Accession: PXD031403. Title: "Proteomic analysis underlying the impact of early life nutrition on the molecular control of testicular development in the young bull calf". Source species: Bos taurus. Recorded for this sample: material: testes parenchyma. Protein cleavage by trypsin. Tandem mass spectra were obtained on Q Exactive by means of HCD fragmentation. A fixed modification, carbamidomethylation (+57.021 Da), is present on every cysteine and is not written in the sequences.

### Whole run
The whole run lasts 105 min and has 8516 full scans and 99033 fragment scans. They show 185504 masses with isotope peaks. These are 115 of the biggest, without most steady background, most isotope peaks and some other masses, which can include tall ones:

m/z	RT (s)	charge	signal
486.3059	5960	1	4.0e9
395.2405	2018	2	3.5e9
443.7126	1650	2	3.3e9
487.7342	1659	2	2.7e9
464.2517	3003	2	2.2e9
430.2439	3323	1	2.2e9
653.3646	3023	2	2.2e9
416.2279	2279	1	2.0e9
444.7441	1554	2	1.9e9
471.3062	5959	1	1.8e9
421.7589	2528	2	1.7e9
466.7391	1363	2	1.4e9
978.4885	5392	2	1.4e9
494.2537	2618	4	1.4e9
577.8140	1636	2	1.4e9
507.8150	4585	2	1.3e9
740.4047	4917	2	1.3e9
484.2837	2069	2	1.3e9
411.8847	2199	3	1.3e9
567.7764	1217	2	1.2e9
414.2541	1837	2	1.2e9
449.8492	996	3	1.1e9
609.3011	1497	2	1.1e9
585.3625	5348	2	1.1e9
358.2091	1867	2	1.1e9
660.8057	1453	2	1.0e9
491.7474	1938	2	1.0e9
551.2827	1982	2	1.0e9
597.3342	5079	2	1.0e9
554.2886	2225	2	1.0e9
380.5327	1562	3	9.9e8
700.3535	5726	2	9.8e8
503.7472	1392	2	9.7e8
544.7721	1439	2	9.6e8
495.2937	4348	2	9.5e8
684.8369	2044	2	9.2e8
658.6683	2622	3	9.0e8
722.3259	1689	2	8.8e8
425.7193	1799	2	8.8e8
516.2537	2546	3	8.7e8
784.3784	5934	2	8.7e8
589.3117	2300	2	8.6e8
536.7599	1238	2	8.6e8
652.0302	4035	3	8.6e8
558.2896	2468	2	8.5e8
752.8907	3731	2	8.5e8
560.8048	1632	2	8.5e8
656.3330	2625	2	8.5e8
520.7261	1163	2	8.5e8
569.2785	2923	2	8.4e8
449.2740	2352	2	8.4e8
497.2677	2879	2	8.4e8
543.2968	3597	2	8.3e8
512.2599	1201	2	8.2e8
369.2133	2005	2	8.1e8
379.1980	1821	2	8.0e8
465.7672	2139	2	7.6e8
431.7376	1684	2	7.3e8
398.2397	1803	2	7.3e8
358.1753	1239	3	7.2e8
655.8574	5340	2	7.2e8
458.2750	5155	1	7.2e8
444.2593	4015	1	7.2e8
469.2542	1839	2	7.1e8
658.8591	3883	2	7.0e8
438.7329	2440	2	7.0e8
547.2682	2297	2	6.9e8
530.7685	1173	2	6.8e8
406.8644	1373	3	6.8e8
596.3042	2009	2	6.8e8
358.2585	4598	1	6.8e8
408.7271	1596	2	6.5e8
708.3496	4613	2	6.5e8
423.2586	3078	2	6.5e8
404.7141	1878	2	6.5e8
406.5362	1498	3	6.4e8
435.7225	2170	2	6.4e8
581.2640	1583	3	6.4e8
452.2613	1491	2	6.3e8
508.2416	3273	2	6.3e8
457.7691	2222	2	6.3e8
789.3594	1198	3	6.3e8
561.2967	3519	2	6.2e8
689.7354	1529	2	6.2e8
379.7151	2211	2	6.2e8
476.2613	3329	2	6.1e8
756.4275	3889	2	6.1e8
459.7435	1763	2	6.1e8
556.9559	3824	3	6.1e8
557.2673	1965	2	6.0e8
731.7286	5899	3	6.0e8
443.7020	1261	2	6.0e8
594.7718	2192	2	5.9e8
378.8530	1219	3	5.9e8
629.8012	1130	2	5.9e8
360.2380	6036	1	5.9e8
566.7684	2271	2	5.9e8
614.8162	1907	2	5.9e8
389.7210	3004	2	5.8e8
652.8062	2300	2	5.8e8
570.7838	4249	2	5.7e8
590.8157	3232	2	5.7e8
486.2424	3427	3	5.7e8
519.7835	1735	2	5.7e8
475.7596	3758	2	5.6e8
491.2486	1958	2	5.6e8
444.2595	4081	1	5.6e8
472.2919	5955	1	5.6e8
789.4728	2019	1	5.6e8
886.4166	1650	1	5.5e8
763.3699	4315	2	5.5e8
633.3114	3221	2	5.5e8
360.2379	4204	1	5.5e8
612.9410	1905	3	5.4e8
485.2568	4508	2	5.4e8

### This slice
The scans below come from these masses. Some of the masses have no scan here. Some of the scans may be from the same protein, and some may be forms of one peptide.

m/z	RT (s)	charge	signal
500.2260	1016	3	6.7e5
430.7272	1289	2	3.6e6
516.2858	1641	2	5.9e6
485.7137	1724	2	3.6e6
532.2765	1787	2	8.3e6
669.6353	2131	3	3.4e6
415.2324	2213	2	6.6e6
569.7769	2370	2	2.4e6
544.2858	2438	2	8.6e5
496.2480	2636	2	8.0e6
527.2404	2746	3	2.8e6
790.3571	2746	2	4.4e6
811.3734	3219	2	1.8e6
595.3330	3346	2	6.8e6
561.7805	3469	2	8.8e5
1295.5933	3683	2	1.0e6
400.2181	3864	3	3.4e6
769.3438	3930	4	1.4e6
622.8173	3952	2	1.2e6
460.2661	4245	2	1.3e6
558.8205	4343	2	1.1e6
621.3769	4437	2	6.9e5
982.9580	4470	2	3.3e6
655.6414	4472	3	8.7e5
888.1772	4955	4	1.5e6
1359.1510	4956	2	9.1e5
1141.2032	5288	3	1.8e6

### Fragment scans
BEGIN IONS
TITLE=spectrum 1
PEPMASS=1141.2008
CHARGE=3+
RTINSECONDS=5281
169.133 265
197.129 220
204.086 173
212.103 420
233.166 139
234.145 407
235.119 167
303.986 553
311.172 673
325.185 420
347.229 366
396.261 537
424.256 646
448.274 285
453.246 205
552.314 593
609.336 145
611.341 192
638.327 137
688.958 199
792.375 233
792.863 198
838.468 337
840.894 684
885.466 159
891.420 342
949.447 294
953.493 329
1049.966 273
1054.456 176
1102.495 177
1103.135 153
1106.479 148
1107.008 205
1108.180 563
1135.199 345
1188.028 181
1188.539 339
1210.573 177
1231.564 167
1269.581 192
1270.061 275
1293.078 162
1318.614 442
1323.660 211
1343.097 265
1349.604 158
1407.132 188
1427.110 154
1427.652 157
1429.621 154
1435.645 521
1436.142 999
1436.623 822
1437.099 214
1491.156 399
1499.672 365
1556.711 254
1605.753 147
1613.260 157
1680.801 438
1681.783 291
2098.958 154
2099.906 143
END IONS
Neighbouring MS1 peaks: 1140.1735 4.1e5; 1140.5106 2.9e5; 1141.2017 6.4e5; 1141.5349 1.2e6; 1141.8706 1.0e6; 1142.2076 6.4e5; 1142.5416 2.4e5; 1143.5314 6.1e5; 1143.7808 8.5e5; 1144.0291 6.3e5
Assignments:
m/z 234.145: y2 +SK
m/z 347.229: y3 +L
m/z 448.274: y4 +T
m/z 611.341: y5 +Y
m/z 838.468: y7 +LN
m/z 953.493: y8 +D
m/z 1318.614: y11 +SYD
m/z 792.375: y13++ +HQ
m/z 1680.801: y14 +P
m/z 840.894: y14++
m/z 891.420: y15++ +T
m/z 1049.966: y18++ +SDD
m/z 1188.028: y20++ +YI
m/z 1269.581: y21++ +Y
m/z 1343.097: y22++ +F
m/z 1407.132: y23++ +Q
m/z 1435.645: y24++ +G
m/z 1499.672: y25++ +Q
m/z 1108.180: y28+++ +PNI
m/z 197.129: b2 +VP
m/z 311.172: b3 +N
m/z 424.256: b4 +I
m/z 552.314: b5 +Q
m/z 609.336: b6 +G
m/z 1323.660: b11
m/z 1491.156: y25-NH3++
m/z 169.133: a2
m/z 396.261: a4
m/z 1135.199: p-H2O+++
m/z 212.103: int(PN)
m/z 235.119: int(PH)
m/z 325.185: int(PNI)
m/z 453.246: int(PNIQ)
m/z 638.327: int(PNIQGQ)
m/z 1188.539: y20++ iso1
m/z 1436.142: y24++ iso1
Candidate peptides: {"VPNIQGQFYYISDDTPHQSYDDLNYTLSK": 0.99}
Protein: 3 beta-hydroxysteroid dehydrogenase/Delta 5-->4-isomerase (HSD3B, P14893)

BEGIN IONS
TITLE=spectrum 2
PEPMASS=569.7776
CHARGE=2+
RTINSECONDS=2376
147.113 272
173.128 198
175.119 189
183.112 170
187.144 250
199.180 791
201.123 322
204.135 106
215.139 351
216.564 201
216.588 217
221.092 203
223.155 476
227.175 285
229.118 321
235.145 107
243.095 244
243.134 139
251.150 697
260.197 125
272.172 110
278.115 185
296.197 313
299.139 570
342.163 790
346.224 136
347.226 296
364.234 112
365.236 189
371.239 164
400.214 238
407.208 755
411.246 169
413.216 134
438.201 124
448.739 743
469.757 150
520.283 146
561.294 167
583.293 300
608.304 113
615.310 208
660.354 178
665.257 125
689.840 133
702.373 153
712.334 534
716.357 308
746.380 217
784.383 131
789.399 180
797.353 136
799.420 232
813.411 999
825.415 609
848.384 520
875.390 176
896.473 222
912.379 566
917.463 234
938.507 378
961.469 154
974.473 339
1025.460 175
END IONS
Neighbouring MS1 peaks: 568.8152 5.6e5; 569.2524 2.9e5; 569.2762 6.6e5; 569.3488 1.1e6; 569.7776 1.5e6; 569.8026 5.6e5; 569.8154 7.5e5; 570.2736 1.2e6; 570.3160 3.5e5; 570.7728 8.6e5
Assignments:
m/z 147.113: y1 +K
m/z 797.353: y6
m/z 912.379: y7 +D
m/z 1025.460: y8 +L
m/z 227.175: b2 +IL
m/z 716.357: b6
m/z 848.384: y7-CH4SO
m/z 961.469: y8-CH4SO
m/z 199.180: a2
Candidate peptides: {"ILDNLM[Oxidation]EM[Oxidation]K": 0.90}
Protein: Sec1 family domain-containing protein 1 (SCFD1, A0AAA9RXC4)
Apparently also in the isolation window: YGGAEVDELGK/2 at m/z 569.27, with y2 204.135, b2 221.092, b3 278.115, y6 660.354, y7 789.399, y10 974.473

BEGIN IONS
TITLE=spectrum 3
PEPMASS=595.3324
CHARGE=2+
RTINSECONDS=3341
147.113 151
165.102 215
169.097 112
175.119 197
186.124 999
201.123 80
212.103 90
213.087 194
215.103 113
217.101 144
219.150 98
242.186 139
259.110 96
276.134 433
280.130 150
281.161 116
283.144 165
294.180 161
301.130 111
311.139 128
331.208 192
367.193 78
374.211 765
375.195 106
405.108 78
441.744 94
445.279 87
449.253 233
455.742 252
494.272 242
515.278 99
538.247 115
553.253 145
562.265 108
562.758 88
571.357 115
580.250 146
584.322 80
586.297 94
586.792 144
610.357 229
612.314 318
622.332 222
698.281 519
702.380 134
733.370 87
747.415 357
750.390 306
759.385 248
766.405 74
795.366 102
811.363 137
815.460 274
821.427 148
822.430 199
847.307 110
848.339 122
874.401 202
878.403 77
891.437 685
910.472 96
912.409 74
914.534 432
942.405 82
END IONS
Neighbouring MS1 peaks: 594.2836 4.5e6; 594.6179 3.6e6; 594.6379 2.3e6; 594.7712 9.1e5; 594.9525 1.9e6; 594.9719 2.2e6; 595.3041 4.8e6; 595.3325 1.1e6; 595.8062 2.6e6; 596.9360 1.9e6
Assignments:
m/z 147.113: y1 +K
m/z 445.279: y4 +GLQ
m/z 702.380: y6 +EQ
m/z 815.460: y7 +L
m/z 914.534: y8 +V
m/z 276.134: b2 +FQ
m/z 449.253: y8-NH3++
m/z 259.110: b2-NH3
Candidate peptides: {"FQVLEQGLQK": 0.90}
Protein: Olfactomedin like 1 (OLFML1, F1N583)
Apparently also in the isolation window: VDATEESDLAQQYGVR/3 at m/z 594.28, with y1 175.119, b2 215.103, y3 331.208, y4 494.272, y5 622.332, y6 750.390, y7 821.427

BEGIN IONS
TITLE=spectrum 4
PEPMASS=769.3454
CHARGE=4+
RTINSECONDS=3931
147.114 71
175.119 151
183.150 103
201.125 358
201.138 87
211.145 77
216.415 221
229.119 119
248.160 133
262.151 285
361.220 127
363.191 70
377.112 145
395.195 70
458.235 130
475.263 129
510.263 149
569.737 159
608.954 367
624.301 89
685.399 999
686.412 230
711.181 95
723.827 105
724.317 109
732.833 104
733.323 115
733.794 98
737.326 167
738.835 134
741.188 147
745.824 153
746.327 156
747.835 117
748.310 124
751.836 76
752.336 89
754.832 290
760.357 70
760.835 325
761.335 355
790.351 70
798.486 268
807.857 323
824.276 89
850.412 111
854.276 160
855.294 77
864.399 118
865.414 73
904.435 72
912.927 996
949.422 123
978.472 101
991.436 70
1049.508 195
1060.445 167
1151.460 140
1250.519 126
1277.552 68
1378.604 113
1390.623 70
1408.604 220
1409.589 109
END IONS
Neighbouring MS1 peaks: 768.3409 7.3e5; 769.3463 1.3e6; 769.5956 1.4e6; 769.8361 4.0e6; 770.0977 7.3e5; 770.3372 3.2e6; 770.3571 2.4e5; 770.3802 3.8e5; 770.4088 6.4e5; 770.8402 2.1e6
Assignments:
m/z 147.114: y1 +K
m/z 807.857: y14++
m/z 864.399: y15++ +L
m/z 912.927: y16++ +P
m/z 608.954: y16+++
m/z 949.422: y25+++
m/z 229.119: b2 +DI
m/z 991.436: b9
m/z 1151.460: b10 +C
m/z 1250.519: b11 +V
m/z 1277.552: y22-NH3++
m/z 201.125: a2
Candidate peptides: {"DISTSKDEDCVPLGGECHEDDINELVK": 0.90}
Protein: Craniofacial development protein 2 (CFDP2, O02751)

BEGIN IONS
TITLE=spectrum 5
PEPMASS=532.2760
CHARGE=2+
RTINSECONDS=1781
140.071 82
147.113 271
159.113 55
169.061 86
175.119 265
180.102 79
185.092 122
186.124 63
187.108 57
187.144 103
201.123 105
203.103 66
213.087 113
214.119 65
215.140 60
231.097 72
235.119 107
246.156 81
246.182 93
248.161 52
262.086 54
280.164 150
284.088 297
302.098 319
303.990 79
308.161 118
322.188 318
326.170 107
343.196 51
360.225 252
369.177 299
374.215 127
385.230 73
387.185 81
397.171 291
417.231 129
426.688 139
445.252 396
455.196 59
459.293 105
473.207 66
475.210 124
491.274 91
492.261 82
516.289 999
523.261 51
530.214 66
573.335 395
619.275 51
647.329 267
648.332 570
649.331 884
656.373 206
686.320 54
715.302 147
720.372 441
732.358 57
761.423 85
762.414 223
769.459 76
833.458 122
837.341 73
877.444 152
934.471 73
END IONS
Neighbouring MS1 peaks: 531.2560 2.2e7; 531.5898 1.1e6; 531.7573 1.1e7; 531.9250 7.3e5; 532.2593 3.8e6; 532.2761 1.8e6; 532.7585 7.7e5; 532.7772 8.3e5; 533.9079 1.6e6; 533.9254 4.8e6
Assignments:
m/z 147.113: y1 +K
m/z 246.182: y2 +V
m/z 360.225: y3 +N
m/z 459.293: y4 +V
m/z 573.335: y5 +N
m/z 720.372: y6 +M[Oxidation]
m/z 833.458: y7 +I
m/z 417.231: y7++
m/z 231.097: b2 +ET
m/z 343.196: y3-NH3
m/z 656.373: y6-CH4SO
m/z 769.459: y7-CH4SO
m/z 385.230: y7-CH4SO++
m/z 213.087: b2-H2O
m/z 326.170: b3-H2O
m/z 473.207: b4-H2O
m/z 686.320: b6-H2O
m/z 203.103: a2
Candidate peptides: {"ETIM[Oxidation]NVNVK": 0.99}
Protein: 3 beta-hydroxysteroid dehydrogenase/Delta 5-->4-isomerase (HSD3B, P14893)

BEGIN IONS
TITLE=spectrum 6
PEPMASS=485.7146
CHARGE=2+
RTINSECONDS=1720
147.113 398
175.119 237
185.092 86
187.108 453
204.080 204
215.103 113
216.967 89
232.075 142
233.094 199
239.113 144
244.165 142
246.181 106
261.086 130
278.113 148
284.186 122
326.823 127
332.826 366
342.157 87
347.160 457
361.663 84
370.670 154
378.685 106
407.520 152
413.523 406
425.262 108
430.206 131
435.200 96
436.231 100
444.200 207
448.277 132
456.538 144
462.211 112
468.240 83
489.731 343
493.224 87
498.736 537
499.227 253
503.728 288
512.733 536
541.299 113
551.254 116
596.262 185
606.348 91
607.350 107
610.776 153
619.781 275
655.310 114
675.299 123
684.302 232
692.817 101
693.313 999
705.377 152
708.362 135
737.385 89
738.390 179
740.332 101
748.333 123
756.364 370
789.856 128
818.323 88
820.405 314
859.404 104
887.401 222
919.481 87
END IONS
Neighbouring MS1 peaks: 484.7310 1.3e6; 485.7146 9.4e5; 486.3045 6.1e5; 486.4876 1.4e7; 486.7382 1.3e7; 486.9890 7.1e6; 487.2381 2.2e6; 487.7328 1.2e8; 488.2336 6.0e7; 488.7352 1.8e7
Assignments:
m/z 175.119: y1 +R
m/z 436.231: y3 +FN
m/z 596.262: y4 +C
m/z 693.313: y5 +P
m/z 347.160: y5++
m/z 278.113: b2 +YN
m/z 261.086: b2-NH3
Candidate peptides: {"YNPCFNR": 0.95}
Protein: 3 beta-hydroxysteroid dehydrogenase/Delta 5-->4-isomerase (HSD3B, P14893)
Apparently also in the isolation window: HTTERDFHVDEQTTVK/4 at m/z 486.49, with y1 147.113, b2 239.113, y2 246.181, y4 448.277, y6 705.377, b6 740.332, y7 820.405, b7 887.401

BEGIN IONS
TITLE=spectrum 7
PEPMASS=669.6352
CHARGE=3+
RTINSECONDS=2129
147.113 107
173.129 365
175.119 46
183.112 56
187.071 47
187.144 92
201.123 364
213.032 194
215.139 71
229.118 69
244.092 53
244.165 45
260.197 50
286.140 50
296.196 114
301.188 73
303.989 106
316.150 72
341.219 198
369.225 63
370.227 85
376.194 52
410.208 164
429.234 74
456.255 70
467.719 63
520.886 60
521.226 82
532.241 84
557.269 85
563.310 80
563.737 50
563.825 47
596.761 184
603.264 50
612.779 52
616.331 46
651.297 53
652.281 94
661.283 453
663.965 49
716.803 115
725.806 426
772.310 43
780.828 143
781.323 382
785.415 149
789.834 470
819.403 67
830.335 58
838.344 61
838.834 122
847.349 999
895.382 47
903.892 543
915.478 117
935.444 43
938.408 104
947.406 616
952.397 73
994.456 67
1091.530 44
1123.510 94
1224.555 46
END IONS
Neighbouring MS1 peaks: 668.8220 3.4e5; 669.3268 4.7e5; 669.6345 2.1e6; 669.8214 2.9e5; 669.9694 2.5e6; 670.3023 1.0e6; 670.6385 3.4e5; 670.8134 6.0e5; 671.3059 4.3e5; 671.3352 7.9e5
Assignments:
m/z 175.119: y1 +R
m/z 376.194: y4 +SGG
m/z 819.403: y8
m/z 410.208: y8++
m/z 467.719: y9++ +D
m/z 532.241: y10++ +E
m/z 596.761: y11++ +E
m/z 661.283: y12++ +E
m/z 725.806: y13++ +E
m/z 789.834: y14++ +Q
m/z 847.349: y15++ +D
m/z 903.892: y16++ +L
m/z 947.406: y17++ +S
m/z 201.123: b2 +LS
m/z 429.234: b4 +LD
m/z 652.281: y12-H2O++
m/z 716.803: y13-H2O++
m/z 780.828: y14-H2O++
m/z 781.323: y14-NH3++
m/z 838.344: y15-H2O++
m/z 838.834: y15-NH3++
m/z 895.382: y16-NH3++
m/z 938.408: y17-H2O++
m/z 183.112: b2-H2O
m/z 296.196: b3-H2O
m/z 173.129: a2
m/z 663.965: p-NH3+++
m/z 187.071: int(DA)
m/z 229.118: int(LD)
m/z 244.092: int(DQ)
m/z 316.150: int(SLD)
Candidate peptides: {"LSLDQEEEEDASRESGGR": 0.99}
Protein: Craniofacial development protein 2 (CFDP2, O02751)

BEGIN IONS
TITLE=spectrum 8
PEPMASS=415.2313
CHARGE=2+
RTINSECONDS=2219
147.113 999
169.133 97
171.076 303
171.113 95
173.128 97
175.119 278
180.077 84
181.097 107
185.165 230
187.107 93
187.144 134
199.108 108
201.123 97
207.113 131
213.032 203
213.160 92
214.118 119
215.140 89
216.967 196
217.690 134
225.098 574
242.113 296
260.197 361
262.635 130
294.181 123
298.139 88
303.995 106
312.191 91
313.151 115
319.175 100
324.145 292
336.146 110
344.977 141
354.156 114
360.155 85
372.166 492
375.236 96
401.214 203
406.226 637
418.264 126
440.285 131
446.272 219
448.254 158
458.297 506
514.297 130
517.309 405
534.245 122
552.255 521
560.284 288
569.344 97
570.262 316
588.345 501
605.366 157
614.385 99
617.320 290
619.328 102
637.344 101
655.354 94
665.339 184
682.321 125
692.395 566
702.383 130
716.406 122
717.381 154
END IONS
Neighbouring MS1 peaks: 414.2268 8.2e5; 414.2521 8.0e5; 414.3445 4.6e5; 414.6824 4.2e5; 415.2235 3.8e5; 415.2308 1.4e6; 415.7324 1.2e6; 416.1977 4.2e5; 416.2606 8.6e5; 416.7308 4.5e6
Assignments:
m/z 175.119: y1 +R
m/z 375.236: y3 +SI
m/z 446.272: y4 +A
m/z 517.309: y5 +A
m/z 588.345: y6 +A
m/z 716.406: y8 +GA
m/z 171.076: b2 +[Acetyl]-AG
m/z 242.113: b3 +A
m/z 313.151: b4 +A
m/z 214.118: a3
m/z 406.226: p-H2O++
Candidate peptides: {"[Acetyl]-AGAAAASIR": 0.99}
Protein: Sec1 family domain-containing protein 1 (SCFD1, A0AAA9RXC4)

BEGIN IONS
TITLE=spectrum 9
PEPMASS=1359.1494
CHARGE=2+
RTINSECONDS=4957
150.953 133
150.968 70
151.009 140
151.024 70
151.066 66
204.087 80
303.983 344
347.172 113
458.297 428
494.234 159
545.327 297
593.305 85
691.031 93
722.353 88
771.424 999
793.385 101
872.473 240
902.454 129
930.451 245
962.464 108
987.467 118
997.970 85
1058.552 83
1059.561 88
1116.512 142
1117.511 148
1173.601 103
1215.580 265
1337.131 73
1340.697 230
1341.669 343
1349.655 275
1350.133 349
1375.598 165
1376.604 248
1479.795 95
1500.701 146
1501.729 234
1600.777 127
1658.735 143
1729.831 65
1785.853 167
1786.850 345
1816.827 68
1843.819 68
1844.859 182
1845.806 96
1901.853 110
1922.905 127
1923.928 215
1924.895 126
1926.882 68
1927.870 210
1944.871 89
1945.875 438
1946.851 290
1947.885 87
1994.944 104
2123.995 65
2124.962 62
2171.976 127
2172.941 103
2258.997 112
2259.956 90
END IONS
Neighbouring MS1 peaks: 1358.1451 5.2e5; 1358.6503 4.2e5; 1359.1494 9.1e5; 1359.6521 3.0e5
Assignments: no ion series assigned
Candidate peptides: none found

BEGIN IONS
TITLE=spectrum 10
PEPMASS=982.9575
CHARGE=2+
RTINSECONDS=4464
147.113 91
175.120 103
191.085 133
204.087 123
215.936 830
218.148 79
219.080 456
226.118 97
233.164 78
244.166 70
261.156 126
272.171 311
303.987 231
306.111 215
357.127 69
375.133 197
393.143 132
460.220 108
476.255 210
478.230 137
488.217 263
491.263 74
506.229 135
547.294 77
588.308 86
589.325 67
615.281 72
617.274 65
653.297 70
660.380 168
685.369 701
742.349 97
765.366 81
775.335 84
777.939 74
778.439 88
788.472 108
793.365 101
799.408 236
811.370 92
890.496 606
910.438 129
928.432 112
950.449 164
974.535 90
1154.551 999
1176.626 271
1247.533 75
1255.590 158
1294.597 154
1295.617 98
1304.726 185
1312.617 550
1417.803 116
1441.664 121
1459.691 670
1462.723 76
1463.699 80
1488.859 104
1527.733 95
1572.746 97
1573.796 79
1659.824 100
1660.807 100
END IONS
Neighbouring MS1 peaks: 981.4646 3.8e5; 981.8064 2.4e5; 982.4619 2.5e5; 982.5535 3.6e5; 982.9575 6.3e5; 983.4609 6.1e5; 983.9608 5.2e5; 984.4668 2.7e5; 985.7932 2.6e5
Assignments:
m/z 147.113: y1 +K
m/z 218.148: y2 +A
m/z 491.263: y4 +SW
m/z 588.308: y5 +P
m/z 685.369: y6 +P
m/z 799.408: y7 +N
m/z 1154.551: y10 +PEE
m/z 1255.590: y11 +T
m/z 1312.617: y12 +G
m/z 1459.691: y13 +F
m/z 1659.824: y15 +SI
m/z 219.080: b2 +M[Oxidation]A
m/z 306.111: b3 +S
m/z 393.143: b4 +S
m/z 506.229: b5 +I
m/z 653.297: b6 +F
m/z 811.370: b8 +GT
m/z 910.438: y8-H2O
m/z 1294.597: y12-H2O
m/z 1441.664: y13-H2O
m/z 375.133: b4-H2O
m/z 488.217: b5-H2O
m/z 793.365: b8-H2O
m/z 191.085: a2
m/z 478.230: a5
Candidate peptides: {"M[Oxidation]ASSIFGTPEENPPSWAK": 0.99}
Protein: Jupiter microtubule associated homolog 1 (JPT1, Q3T0T5)

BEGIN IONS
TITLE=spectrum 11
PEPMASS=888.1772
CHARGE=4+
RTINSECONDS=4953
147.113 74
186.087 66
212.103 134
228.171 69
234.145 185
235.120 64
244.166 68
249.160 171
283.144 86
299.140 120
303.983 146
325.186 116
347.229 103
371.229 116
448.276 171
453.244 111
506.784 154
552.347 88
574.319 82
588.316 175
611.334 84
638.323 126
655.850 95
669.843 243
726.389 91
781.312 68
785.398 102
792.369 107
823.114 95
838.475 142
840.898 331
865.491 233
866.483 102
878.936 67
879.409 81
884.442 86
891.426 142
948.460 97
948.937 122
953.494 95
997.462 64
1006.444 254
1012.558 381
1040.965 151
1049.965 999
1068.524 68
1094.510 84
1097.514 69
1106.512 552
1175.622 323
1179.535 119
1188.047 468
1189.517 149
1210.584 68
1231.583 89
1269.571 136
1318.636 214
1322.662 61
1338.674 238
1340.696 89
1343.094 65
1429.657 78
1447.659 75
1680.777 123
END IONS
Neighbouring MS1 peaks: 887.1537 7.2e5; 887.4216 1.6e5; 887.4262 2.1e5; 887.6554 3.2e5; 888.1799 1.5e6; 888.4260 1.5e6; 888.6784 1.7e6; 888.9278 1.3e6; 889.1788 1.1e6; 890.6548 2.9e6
Against scan 1, the neutral mass is about 128.10 Da heavier. The peaks in common include scan 1's y13++, y14, y14++, y15++, y18++, y20++, y21++ and y22++. Shifted by that mass: that scan's b4 to 552.347 (b5 here).
Assignments:
m/z 147.113: y1 +K
m/z 234.145: y2 +S
m/z 347.229: y3 +L
m/z 448.276: y4 +T
m/z 611.334: y5 +Y
m/z 838.475: y7 +LN
m/z 953.494: y8 +D
m/z 1068.524: y9 +D
m/z 1231.583: y10 +Y
m/z 1318.636: y11 +S
m/z 792.369: y13++ +HQ
m/z 1680.777: y14 +P
m/z 840.898: y14++
m/z 891.426: y15++ +T
m/z 948.937: y16++ +D
m/z 1006.444: y17++ +D
m/z 1049.965: y18++ +S
m/z 1106.512: y19++ +I
m/z 1188.047: y20++ +Y
m/z 1269.571: y21++ +Y
m/z 1343.094: y22++ +F
m/z 228.171: b2 +KV
m/z 552.347: b5 +PNI
m/z 865.491: b8 +QGQ
m/z 1012.558: b9 +F
m/z 506.784: b9++
m/z 1175.622: b10 +Y
m/z 588.316: b10++
m/z 1338.674: b11 +Y
m/z 669.843: b11++
m/z 726.389: b12++ +I
m/z 1429.657: y12-NH3
m/z 1040.965: y18-H2O++
m/z 1097.514: y19-H2O++
m/z 1179.535: y20-NH3++
m/z 186.087: int(QG)
m/z 212.103: int(PN)
m/z 235.120: int(PH)
m/z 325.186: int(PNI)
m/z 453.244: int(PNIQ)
m/z 638.323: int(PNIQGQ)
Candidate peptides: {"KVPNIQGQFYYISDDTPHQSYDDLNYTLSK": 0.99}
Protein: 3 beta-hydroxysteroid dehydrogenase/Delta 5-->4-isomerase (HSD3B, P14893)

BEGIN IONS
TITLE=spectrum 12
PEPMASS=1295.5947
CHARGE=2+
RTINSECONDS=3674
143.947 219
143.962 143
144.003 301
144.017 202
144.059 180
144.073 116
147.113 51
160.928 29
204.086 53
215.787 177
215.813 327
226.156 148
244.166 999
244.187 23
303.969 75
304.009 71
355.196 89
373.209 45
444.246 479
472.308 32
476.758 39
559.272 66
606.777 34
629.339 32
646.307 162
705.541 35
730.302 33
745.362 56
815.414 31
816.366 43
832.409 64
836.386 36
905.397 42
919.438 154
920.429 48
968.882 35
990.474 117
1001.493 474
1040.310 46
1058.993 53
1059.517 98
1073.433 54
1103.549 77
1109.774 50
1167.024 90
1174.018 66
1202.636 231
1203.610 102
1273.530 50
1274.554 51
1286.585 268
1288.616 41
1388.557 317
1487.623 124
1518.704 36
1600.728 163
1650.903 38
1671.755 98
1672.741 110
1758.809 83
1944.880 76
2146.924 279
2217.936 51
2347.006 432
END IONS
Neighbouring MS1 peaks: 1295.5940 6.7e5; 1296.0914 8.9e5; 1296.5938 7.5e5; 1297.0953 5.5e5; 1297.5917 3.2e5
Assignments:
m/z 147.113: y1 +K
m/z 244.166: y2 +P
m/z 373.209: y3 +E
m/z 444.246: y4 +A
m/z 559.272: y5 +D
m/z 646.307: y6 +S
m/z 745.362: y7 +V
m/z 832.409: y8 +S
m/z 919.438: y9 +S
m/z 990.474: y10 +A
m/z 1103.549: y11 +L
m/z 1202.636: y12 +V
m/z 1001.493: y19++
m/z 1058.993: y20++ +D
m/z 1167.024: y22++ +SE
m/z 1073.433: b10
m/z 1273.530: b12 +EA
m/z 1388.557: b13 +D
m/z 1487.623: b14 +V
m/z 1600.728: b15 +L
m/z 1671.755: b16 +A
m/z 836.386: b16++
m/z 1758.809: b17 +S
m/z 1944.880: b19 +SV
m/z 2146.924: b21 +SD
m/z 2217.936: b22 +A
m/z 2347.006: b23 +E
m/z 1174.018: b23++
m/z 226.156: y2-H2O
m/z 355.196: y3-H2O
m/z 1286.585: p-H2O++
Candidate peptides: {"GAESEDARQEEADVLASSVSDAEPK": 0.99}
Protein: Craniofacial development protein 2 (CFDP2, O02751)

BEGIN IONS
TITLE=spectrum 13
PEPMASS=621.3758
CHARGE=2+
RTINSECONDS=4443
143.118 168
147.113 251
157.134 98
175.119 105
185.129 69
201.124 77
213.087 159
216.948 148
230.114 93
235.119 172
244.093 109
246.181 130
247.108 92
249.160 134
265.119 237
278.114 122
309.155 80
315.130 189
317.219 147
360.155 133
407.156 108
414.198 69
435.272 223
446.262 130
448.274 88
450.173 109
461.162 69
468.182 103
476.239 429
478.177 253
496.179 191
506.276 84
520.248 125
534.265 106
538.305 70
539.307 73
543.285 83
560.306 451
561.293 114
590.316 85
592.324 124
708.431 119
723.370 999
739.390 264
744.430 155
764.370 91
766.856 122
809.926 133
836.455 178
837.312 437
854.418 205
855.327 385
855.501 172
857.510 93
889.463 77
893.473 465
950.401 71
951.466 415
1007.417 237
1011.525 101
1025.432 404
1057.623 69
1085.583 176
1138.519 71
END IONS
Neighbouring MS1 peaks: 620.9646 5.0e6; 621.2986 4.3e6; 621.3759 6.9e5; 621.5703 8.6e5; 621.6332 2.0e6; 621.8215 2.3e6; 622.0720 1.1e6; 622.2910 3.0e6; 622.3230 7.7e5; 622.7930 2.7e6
Assignments:
m/z 147.113: y1 +K
m/z 317.219: y3 +GI
m/z 744.430: y8
m/z 857.510: y9 +L
m/z 1057.623: y11 +SL
m/z 185.129: b2 +AI
m/z 157.134: a2
Candidate peptides: {"AISLLTSPAAGIK": 0.90}
Protein: Nuclear protein MDM1 (MDM1, E1B8C7)
Apparently also in the isolation window: EDNHPFDLGLYNEAVK/3 at m/z 620.96, with y2 246.181, y4 446.262, b4 496.179, y5 560.306, y6 723.370, y7 836.455, b7 855.327, y8 893.473, b9 1025.432, b10 1138.519

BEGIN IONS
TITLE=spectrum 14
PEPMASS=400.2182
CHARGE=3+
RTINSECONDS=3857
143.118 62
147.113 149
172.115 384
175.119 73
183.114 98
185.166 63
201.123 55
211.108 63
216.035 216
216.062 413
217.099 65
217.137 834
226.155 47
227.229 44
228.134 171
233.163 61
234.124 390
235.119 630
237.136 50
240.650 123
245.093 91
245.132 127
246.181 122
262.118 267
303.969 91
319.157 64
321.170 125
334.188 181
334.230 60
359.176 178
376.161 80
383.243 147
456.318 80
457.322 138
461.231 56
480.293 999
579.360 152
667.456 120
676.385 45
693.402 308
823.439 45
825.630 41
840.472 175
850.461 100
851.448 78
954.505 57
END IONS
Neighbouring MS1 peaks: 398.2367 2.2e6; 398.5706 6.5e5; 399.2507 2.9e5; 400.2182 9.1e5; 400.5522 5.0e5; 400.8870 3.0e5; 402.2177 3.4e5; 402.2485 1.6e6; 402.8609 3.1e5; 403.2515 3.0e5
Assignments:
m/z 147.113: y1 +K
m/z 246.181: y2 +V
m/z 383.243: y3 +H
m/z 480.293: y4 +P
m/z 240.650: y4++
m/z 579.360: y5 +V
m/z 693.402: y6 +N
m/z 840.472: y7 +F
m/z 954.505: y8 +N
m/z 245.132: b2 +ML
m/z 359.176: b3 +N
m/z 676.385: y6-NH3
m/z 823.439: y7-NH3
m/z 217.137: a2
m/z 228.134: int(LN)
m/z 234.124: int(NF-CO)
m/z 235.119: int(PH)
m/z 237.136: int(HV)
m/z 262.118: int(NF)
m/z 334.188: int(VPH)
m/z 376.161: int(NFN)
Candidate peptides: {"MLNFNVPHVK": 0.99}
Protein: Sec1 family domain-containing protein 1 (SCFD1, A0AAA9RXC4)

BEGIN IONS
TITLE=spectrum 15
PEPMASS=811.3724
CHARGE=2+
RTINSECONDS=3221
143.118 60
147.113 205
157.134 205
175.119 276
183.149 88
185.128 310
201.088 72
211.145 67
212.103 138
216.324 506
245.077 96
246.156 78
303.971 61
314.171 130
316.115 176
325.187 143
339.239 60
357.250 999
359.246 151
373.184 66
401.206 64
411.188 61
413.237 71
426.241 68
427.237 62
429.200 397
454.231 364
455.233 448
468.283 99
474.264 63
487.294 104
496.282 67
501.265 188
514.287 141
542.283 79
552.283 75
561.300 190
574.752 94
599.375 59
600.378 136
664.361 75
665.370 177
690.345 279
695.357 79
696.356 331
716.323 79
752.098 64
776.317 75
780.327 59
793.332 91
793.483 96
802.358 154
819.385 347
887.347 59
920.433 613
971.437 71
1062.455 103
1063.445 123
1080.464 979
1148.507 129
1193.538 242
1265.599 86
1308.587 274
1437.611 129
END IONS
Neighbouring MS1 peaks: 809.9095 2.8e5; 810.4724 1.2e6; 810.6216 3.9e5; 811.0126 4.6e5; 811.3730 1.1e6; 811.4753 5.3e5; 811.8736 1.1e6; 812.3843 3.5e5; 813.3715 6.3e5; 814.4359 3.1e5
Assignments:
m/z 175.119: y1 +R
m/z 246.156: y2 +A
m/z 359.246: y3 +L
m/z 474.264: y4 +D
m/z 561.300: y5 +S
m/z 690.345: y6 +E
m/z 819.385: y7 +E
m/z 920.433: y8 +T
m/z 1080.464: y9 +C
m/z 1193.538: y10 +L
m/z 1308.587: y11 +D
m/z 1437.611: y12 +E
m/z 185.128: b2 +LA
m/z 314.171: b3 +E
m/z 429.200: b4 +D
m/z 542.283: b5 +L
m/z 1062.455: y9-H2O
m/z 1063.445: y9-NH3
m/z 411.188: b4-H2O
m/z 157.134: a2
m/z 401.206: a4
m/z 514.287: a5
m/z 802.358: p-H2O++
m/z 201.088: int(AE)
m/z 245.077: int(ED)
m/z 316.115: int(AED)
Candidate peptides: {"LAEDLCTEESDLAR": 0.99}
Protein: MMS19 nucleotide excision repair protein homolog (MMS19, E1BP36)

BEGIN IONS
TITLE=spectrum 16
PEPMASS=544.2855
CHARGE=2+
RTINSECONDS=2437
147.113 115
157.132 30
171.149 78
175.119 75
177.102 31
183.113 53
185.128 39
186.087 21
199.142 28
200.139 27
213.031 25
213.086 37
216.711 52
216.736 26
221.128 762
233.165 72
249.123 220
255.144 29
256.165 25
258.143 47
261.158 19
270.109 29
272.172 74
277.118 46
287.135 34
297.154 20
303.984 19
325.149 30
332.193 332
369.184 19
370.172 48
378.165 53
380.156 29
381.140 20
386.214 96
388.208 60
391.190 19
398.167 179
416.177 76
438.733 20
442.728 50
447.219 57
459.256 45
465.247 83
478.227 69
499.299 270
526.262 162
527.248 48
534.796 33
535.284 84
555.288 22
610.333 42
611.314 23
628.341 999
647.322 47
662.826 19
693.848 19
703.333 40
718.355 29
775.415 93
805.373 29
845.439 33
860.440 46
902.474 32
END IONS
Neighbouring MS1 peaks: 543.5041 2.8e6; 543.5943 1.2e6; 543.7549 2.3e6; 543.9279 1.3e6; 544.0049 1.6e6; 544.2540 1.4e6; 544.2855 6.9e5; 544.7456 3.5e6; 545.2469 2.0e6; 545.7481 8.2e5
Assignments:
m/z 147.113: y1 +K
m/z 647.322: y5
m/z 860.440: y7 +NV
m/z 258.143: y2-H2O
m/z 325.149: b3-NH3
m/z 200.139: a2
m/z 535.284: p-H2O++
Candidate peptides: {"QVNVEELEK": 0.90}
Protein: Nuclear protein MDM1 (MDM1, E1B8C7)

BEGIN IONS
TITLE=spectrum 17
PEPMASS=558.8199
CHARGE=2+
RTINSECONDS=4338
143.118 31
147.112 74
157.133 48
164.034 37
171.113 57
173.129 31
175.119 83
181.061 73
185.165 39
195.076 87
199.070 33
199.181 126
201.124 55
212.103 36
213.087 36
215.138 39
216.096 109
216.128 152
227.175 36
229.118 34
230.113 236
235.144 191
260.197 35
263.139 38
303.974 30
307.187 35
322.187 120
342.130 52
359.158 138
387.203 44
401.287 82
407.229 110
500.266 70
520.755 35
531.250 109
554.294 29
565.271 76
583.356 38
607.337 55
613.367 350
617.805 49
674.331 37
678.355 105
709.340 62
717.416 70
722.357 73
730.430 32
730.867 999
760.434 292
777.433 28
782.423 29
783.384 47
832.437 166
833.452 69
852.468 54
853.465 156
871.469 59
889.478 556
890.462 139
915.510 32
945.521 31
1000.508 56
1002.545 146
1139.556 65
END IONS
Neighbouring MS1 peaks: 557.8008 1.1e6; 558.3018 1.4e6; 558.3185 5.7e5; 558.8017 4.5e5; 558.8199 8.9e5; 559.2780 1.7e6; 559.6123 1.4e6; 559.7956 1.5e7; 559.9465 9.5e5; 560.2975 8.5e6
Assignments:
m/z 147.112: y1 +K
m/z 730.430: y6
m/z 890.462: y7 +C
m/z 227.175: b2 +II
m/z 387.203: b3 +C
m/z 613.367: b5 +LL
m/z 199.181: a2
Candidate peptides: {"IICLLVEEK": 0.90}
Protein: 3 beta-hydroxysteroid dehydrogenase/Delta 5-->4-isomerase (HSD3B, P14893)

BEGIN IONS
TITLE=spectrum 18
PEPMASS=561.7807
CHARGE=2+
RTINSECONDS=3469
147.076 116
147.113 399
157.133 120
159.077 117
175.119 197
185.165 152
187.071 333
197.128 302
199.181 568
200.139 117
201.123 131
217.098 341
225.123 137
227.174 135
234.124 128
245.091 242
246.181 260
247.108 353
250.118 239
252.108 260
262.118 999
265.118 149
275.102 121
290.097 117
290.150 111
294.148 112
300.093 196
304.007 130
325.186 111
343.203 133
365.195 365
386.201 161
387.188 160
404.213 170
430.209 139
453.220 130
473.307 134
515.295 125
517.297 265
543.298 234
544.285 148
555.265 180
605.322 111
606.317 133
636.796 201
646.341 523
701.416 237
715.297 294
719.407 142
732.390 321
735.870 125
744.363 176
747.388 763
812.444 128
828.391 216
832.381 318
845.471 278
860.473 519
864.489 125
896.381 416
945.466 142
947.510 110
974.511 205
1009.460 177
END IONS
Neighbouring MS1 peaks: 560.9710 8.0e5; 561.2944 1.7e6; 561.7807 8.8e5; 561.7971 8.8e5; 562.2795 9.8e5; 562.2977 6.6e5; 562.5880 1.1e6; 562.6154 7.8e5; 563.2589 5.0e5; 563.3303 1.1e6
Compared with scan 2, the neutral mass is about 15.99 Da lighter. Recurring here: that scan's b2 and y1. Moved by the same mass: scan 2's y7 to 896.381, y8 to 1009.460.
Assignments:
m/z 147.113: y1 +K
m/z 294.148: y2 +M[Oxidation]
m/z 896.381: y7
m/z 1009.460: y8 +L
m/z 227.174: b2 +IL
m/z 832.381: y7-CH4SO
m/z 945.466: y8-CH4SO
m/z 199.181: a2
Candidate peptides: {"ILDNLMEM[Oxidation]K": 0.85}
Protein: Sec1 family domain-containing protein 1 (SCFD1, A0AAA9RXC4)
Apparently also in the isolation window: FNLTEIQEK/2 at m/z 561.30, with b2 262.118, y3 404.213, y4 517.297, y5 646.341, y6 747.388, y7 860.473, y8 974.511

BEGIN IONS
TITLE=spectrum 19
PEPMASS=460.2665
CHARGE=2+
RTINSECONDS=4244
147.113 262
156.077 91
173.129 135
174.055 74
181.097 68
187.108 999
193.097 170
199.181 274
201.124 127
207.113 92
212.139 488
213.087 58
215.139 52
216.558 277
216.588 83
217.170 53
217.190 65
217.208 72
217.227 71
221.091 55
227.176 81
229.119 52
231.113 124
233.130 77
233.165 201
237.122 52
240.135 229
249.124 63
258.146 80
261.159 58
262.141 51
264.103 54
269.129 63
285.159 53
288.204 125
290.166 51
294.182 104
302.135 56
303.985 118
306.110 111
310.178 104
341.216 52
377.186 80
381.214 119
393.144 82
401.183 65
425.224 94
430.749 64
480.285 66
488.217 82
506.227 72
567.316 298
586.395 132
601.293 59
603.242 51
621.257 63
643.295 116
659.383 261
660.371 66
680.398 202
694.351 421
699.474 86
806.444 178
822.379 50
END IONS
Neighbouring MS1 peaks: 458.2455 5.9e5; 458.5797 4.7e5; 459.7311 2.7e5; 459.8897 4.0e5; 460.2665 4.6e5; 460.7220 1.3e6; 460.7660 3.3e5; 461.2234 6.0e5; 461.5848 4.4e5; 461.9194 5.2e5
Assignments:
m/z 147.113: y1 +K
m/z 262.141: y2 +D
m/z 659.383: y6
m/z 806.444: y7 +F
m/z 261.159: b2 +LF
m/z 233.165: a2
Candidate peptides: {"LFGNILDK": 0.45}
Protein: Eukaryotic translation initiation factor 3 subunit G (EIF3G, F2Z4J5), if the peptide is right

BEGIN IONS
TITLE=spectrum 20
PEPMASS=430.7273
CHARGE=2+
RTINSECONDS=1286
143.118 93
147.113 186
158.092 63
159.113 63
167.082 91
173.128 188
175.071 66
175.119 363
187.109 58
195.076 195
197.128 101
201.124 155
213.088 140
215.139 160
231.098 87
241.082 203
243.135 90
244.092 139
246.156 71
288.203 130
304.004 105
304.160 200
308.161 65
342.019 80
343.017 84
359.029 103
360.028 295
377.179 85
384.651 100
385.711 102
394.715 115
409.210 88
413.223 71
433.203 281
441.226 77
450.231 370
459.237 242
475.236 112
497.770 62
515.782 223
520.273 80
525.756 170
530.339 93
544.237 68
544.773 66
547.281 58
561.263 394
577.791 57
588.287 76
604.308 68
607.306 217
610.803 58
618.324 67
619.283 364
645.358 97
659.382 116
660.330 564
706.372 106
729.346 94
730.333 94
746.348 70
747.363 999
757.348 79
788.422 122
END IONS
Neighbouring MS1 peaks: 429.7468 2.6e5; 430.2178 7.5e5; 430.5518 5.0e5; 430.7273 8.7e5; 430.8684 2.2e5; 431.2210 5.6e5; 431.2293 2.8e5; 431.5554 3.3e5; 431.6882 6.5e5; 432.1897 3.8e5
Assignments:
m/z 304.160: y2 +RE
m/z 433.203: y3 +E
m/z 561.263: y4 +Q
m/z 660.330: y5 +V
m/z 747.363: y6 +S
m/z 201.124: b2 +IS
m/z 544.237: y4-NH3
m/z 729.346: y6-H2O
m/z 730.333: y6-NH3
m/z 173.128: a2
Candidate peptides: {"ISVQERE": 0.90}
Protein: Tumor necrosis factor receptor superfamily member 5 (CD40, Q28203)

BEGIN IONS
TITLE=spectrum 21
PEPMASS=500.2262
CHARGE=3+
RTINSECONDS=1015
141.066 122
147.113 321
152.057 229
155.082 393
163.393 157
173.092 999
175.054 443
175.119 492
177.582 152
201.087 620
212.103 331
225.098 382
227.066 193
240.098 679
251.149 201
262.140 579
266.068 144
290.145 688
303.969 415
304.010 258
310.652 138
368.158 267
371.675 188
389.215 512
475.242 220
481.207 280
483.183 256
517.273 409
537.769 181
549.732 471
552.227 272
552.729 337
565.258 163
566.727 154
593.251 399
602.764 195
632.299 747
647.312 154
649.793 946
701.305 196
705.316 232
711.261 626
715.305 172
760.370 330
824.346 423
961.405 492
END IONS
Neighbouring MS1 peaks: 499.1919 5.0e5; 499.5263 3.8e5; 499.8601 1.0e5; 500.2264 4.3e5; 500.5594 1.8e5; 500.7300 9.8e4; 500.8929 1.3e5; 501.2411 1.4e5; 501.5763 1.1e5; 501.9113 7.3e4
Assignments:
m/z 147.113: y1 +K
m/z 262.140: y2 +D
m/z 711.261: y6
m/z 824.346: y7 +I
m/z 961.405: y8 +H
m/z 481.207: y8++
m/z 549.732: y9++ +H
m/z 593.251: y10++ +S
m/z 649.793: y11++ +I
m/z 201.087: b2 +AE
m/z 705.316: y12-H2O++
m/z 173.092: a2
m/z 475.242: int(ISHH)
Candidate peptides: {"AEISHHISSCDDK": 0.99}
Protein: Gametocyte-specific factor 1 (GTSF1, Q3SZU0)

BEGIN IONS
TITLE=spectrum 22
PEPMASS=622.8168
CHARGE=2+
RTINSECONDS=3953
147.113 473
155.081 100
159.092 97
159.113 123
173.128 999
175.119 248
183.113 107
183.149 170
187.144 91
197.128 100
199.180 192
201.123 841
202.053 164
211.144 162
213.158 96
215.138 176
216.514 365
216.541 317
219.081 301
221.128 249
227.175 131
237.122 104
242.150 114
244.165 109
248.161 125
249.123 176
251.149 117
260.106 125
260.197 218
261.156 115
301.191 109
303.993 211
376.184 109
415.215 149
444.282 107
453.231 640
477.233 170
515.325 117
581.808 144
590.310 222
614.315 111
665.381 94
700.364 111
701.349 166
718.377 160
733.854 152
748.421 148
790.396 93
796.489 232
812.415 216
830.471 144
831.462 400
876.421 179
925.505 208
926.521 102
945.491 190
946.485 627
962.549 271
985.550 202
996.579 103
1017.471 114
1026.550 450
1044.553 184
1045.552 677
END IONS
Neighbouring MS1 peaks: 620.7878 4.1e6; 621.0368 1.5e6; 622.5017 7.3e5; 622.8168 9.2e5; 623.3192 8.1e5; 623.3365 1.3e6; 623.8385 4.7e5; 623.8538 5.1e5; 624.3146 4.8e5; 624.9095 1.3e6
Assignments:
m/z 147.113: y1 +K
m/z 260.197: y2 +I
m/z 665.381: y5 +EYL
m/z 812.415: y6 +M[Oxidation]
m/z 925.505: y7 +L
m/z 1026.550: y8 +T
m/z 219.081: b2 +AM[Oxidation]
m/z 748.421: y6-CH4SO
m/z 962.549: y8-CH4SO
m/z 155.081: b2-CH4SO
m/z 614.315: p-NH3++
Candidate peptides: {"AM[Oxidation]TLM[Oxidation]EYLIK": 0.90}
Protein: Epsin 1 (EPN1, F1N579)

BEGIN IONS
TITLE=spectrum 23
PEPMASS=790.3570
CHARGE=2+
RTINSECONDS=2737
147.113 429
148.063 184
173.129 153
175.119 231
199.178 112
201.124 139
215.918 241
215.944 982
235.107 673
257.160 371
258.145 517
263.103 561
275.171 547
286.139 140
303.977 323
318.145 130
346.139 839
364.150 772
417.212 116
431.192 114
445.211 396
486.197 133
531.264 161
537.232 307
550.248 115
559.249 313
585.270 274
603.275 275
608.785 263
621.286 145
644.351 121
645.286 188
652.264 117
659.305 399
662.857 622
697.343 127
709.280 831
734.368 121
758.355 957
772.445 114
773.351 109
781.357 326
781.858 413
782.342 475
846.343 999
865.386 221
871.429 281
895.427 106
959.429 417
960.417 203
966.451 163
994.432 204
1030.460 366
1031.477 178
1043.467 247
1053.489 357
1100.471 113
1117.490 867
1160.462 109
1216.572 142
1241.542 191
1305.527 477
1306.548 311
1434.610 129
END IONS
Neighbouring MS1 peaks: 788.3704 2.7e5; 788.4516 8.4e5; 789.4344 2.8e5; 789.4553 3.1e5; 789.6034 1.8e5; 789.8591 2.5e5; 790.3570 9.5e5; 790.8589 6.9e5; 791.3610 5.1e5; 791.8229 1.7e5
Assignments:
m/z 147.113: y1 +K
m/z 275.171: y2 +Q
m/z 537.232: y4 +M[Oxidation]D
m/z 652.264: y5 +D
m/z 709.280: y6 +G
m/z 846.343: y7 +H
m/z 959.429: y8 +L
m/z 1030.460: y9 +A
m/z 1117.490: y10 +S
m/z 559.249: y10++
m/z 1216.572: y11 +V
m/z 608.785: y11++
m/z 659.305: y12++ +T
m/z 263.103: b2 +DF
m/z 364.150: b3 +T
m/z 550.248: b5 +VS
m/z 621.286: b6 +A
m/z 734.368: b7 +L
m/z 871.429: b8 +H
m/z 1043.467: b10 +GD
m/z 1305.527: b12 +M[Oxidation]D
m/z 257.160: y2-H2O
m/z 258.145: y2-NH3
m/z 645.286: y6-CH4SO
m/z 782.342: y7-CH4SO
m/z 895.427: y8-CH4SO
m/z 1053.489: y10-CH4SO
m/z 1100.471: y10-NH3
m/z 346.139: b3-H2O
m/z 445.211: b4-H2O
m/z 603.275: b6-H2O
m/z 1241.542: b12-CH4SO
m/z 235.107: a2
m/z 758.355: p-CH4SO++
m/z 781.357: p-H2O++
m/z 173.129: int(TV-CO)
m/z 201.124: int(TV)
m/z 781.858: p-H2O++ iso1
Candidate peptides: {"DFTVSALHGDM[Oxidation]DQK": 0.99}
Protein: Eukaryotic initiation factor 4A-II (EIF4A2, Q3SZ65)

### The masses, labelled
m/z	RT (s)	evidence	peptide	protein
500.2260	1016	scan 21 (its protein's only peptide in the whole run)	AEISHHISSCDDK	GTSF1 (rests on one peptide)
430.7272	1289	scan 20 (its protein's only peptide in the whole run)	ISVQERE	CD40 (rests on one peptide)
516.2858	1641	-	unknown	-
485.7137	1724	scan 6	YNPCFNR	HSD3B
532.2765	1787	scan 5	ETIM[Oxidation]NVNVK	HSD3B
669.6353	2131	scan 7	LSLDQEEEEDASRESGGR	CFDP2
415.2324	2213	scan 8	[Acetyl]-AGAAAASIR	SCFD1
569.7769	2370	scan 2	ILDNLM[Oxidation]EM[Oxidation]K	SCFD1
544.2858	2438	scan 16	QVNVEELEK	MDM1
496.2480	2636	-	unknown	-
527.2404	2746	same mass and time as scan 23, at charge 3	DFTVSALHGDM[Oxidation]DQK	EIF4A2
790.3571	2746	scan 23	DFTVSALHGDM[Oxidation]DQK	EIF4A2
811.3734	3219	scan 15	LAEDLCTEESDLAR	MMS19
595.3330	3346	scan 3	FQVLEQGLQK	OLFML1
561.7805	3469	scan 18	ILDNLMEM[Oxidation]K	SCFD1
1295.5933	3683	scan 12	GAESEDARQEEADVLASSVSDAEPK	CFDP2
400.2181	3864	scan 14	MLNFNVPHVK	SCFD1
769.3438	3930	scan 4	DISTSKDEDCVPLGGECHEDDINELVK	CFDP2
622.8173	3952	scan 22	AM[Oxidation]TLM[Oxidation]EYLIK	EPN1
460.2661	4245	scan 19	LFGNILDK (only a guess)	EIF3G, if the peptide is right
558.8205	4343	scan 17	IICLLVEEK	HSD3B
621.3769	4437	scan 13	AISLLTSPAAGIK	MDM1
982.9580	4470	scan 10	M[Oxidation]ASSIFGTPEENPPSWAK	JPT1
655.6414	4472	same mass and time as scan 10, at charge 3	M[Oxidation]ASSIFGTPEENPPSWAK	JPT1
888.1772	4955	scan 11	KVPNIQGQFYYISDDTPHQSYDDLNYTLSK	HSD3B
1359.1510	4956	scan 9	unknown	-
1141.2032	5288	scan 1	VPNIQGQFYYISDDTPHQSYDDLNYTLSK	HSD3B

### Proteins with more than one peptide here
- Scans 1, 5, 6, 11 and 17: 5 peptides of 3 beta-hydroxysteroid dehydrogenase/Delta 5-->4-isomerase (HSD3B, P14893). These scans cover residues 19-27, 95-103, 245-274 and 311-317 of its 373 residues.
- Scans 2, 8, 14 and 18: 3 peptides of Sec1 family domain-containing protein 1 (SCFD1, A0AAA9RXC4). These scans cover residues 7-15, 25-34 and 549-557 of its 697 residues.
- Scans 4, 7 and 12: 3 peptides of Craniofacial development protein 2 (CFDP2, O02751). These scans cover residues 8-34, 67-84 and 98-122 of its 592 residues.
- Scans 13 and 16: 2 peptides of Nuclear protein MDM1 (MDM1, E1B8C7). These scans cover residues 558-566 and 660-672 of its 796 residues.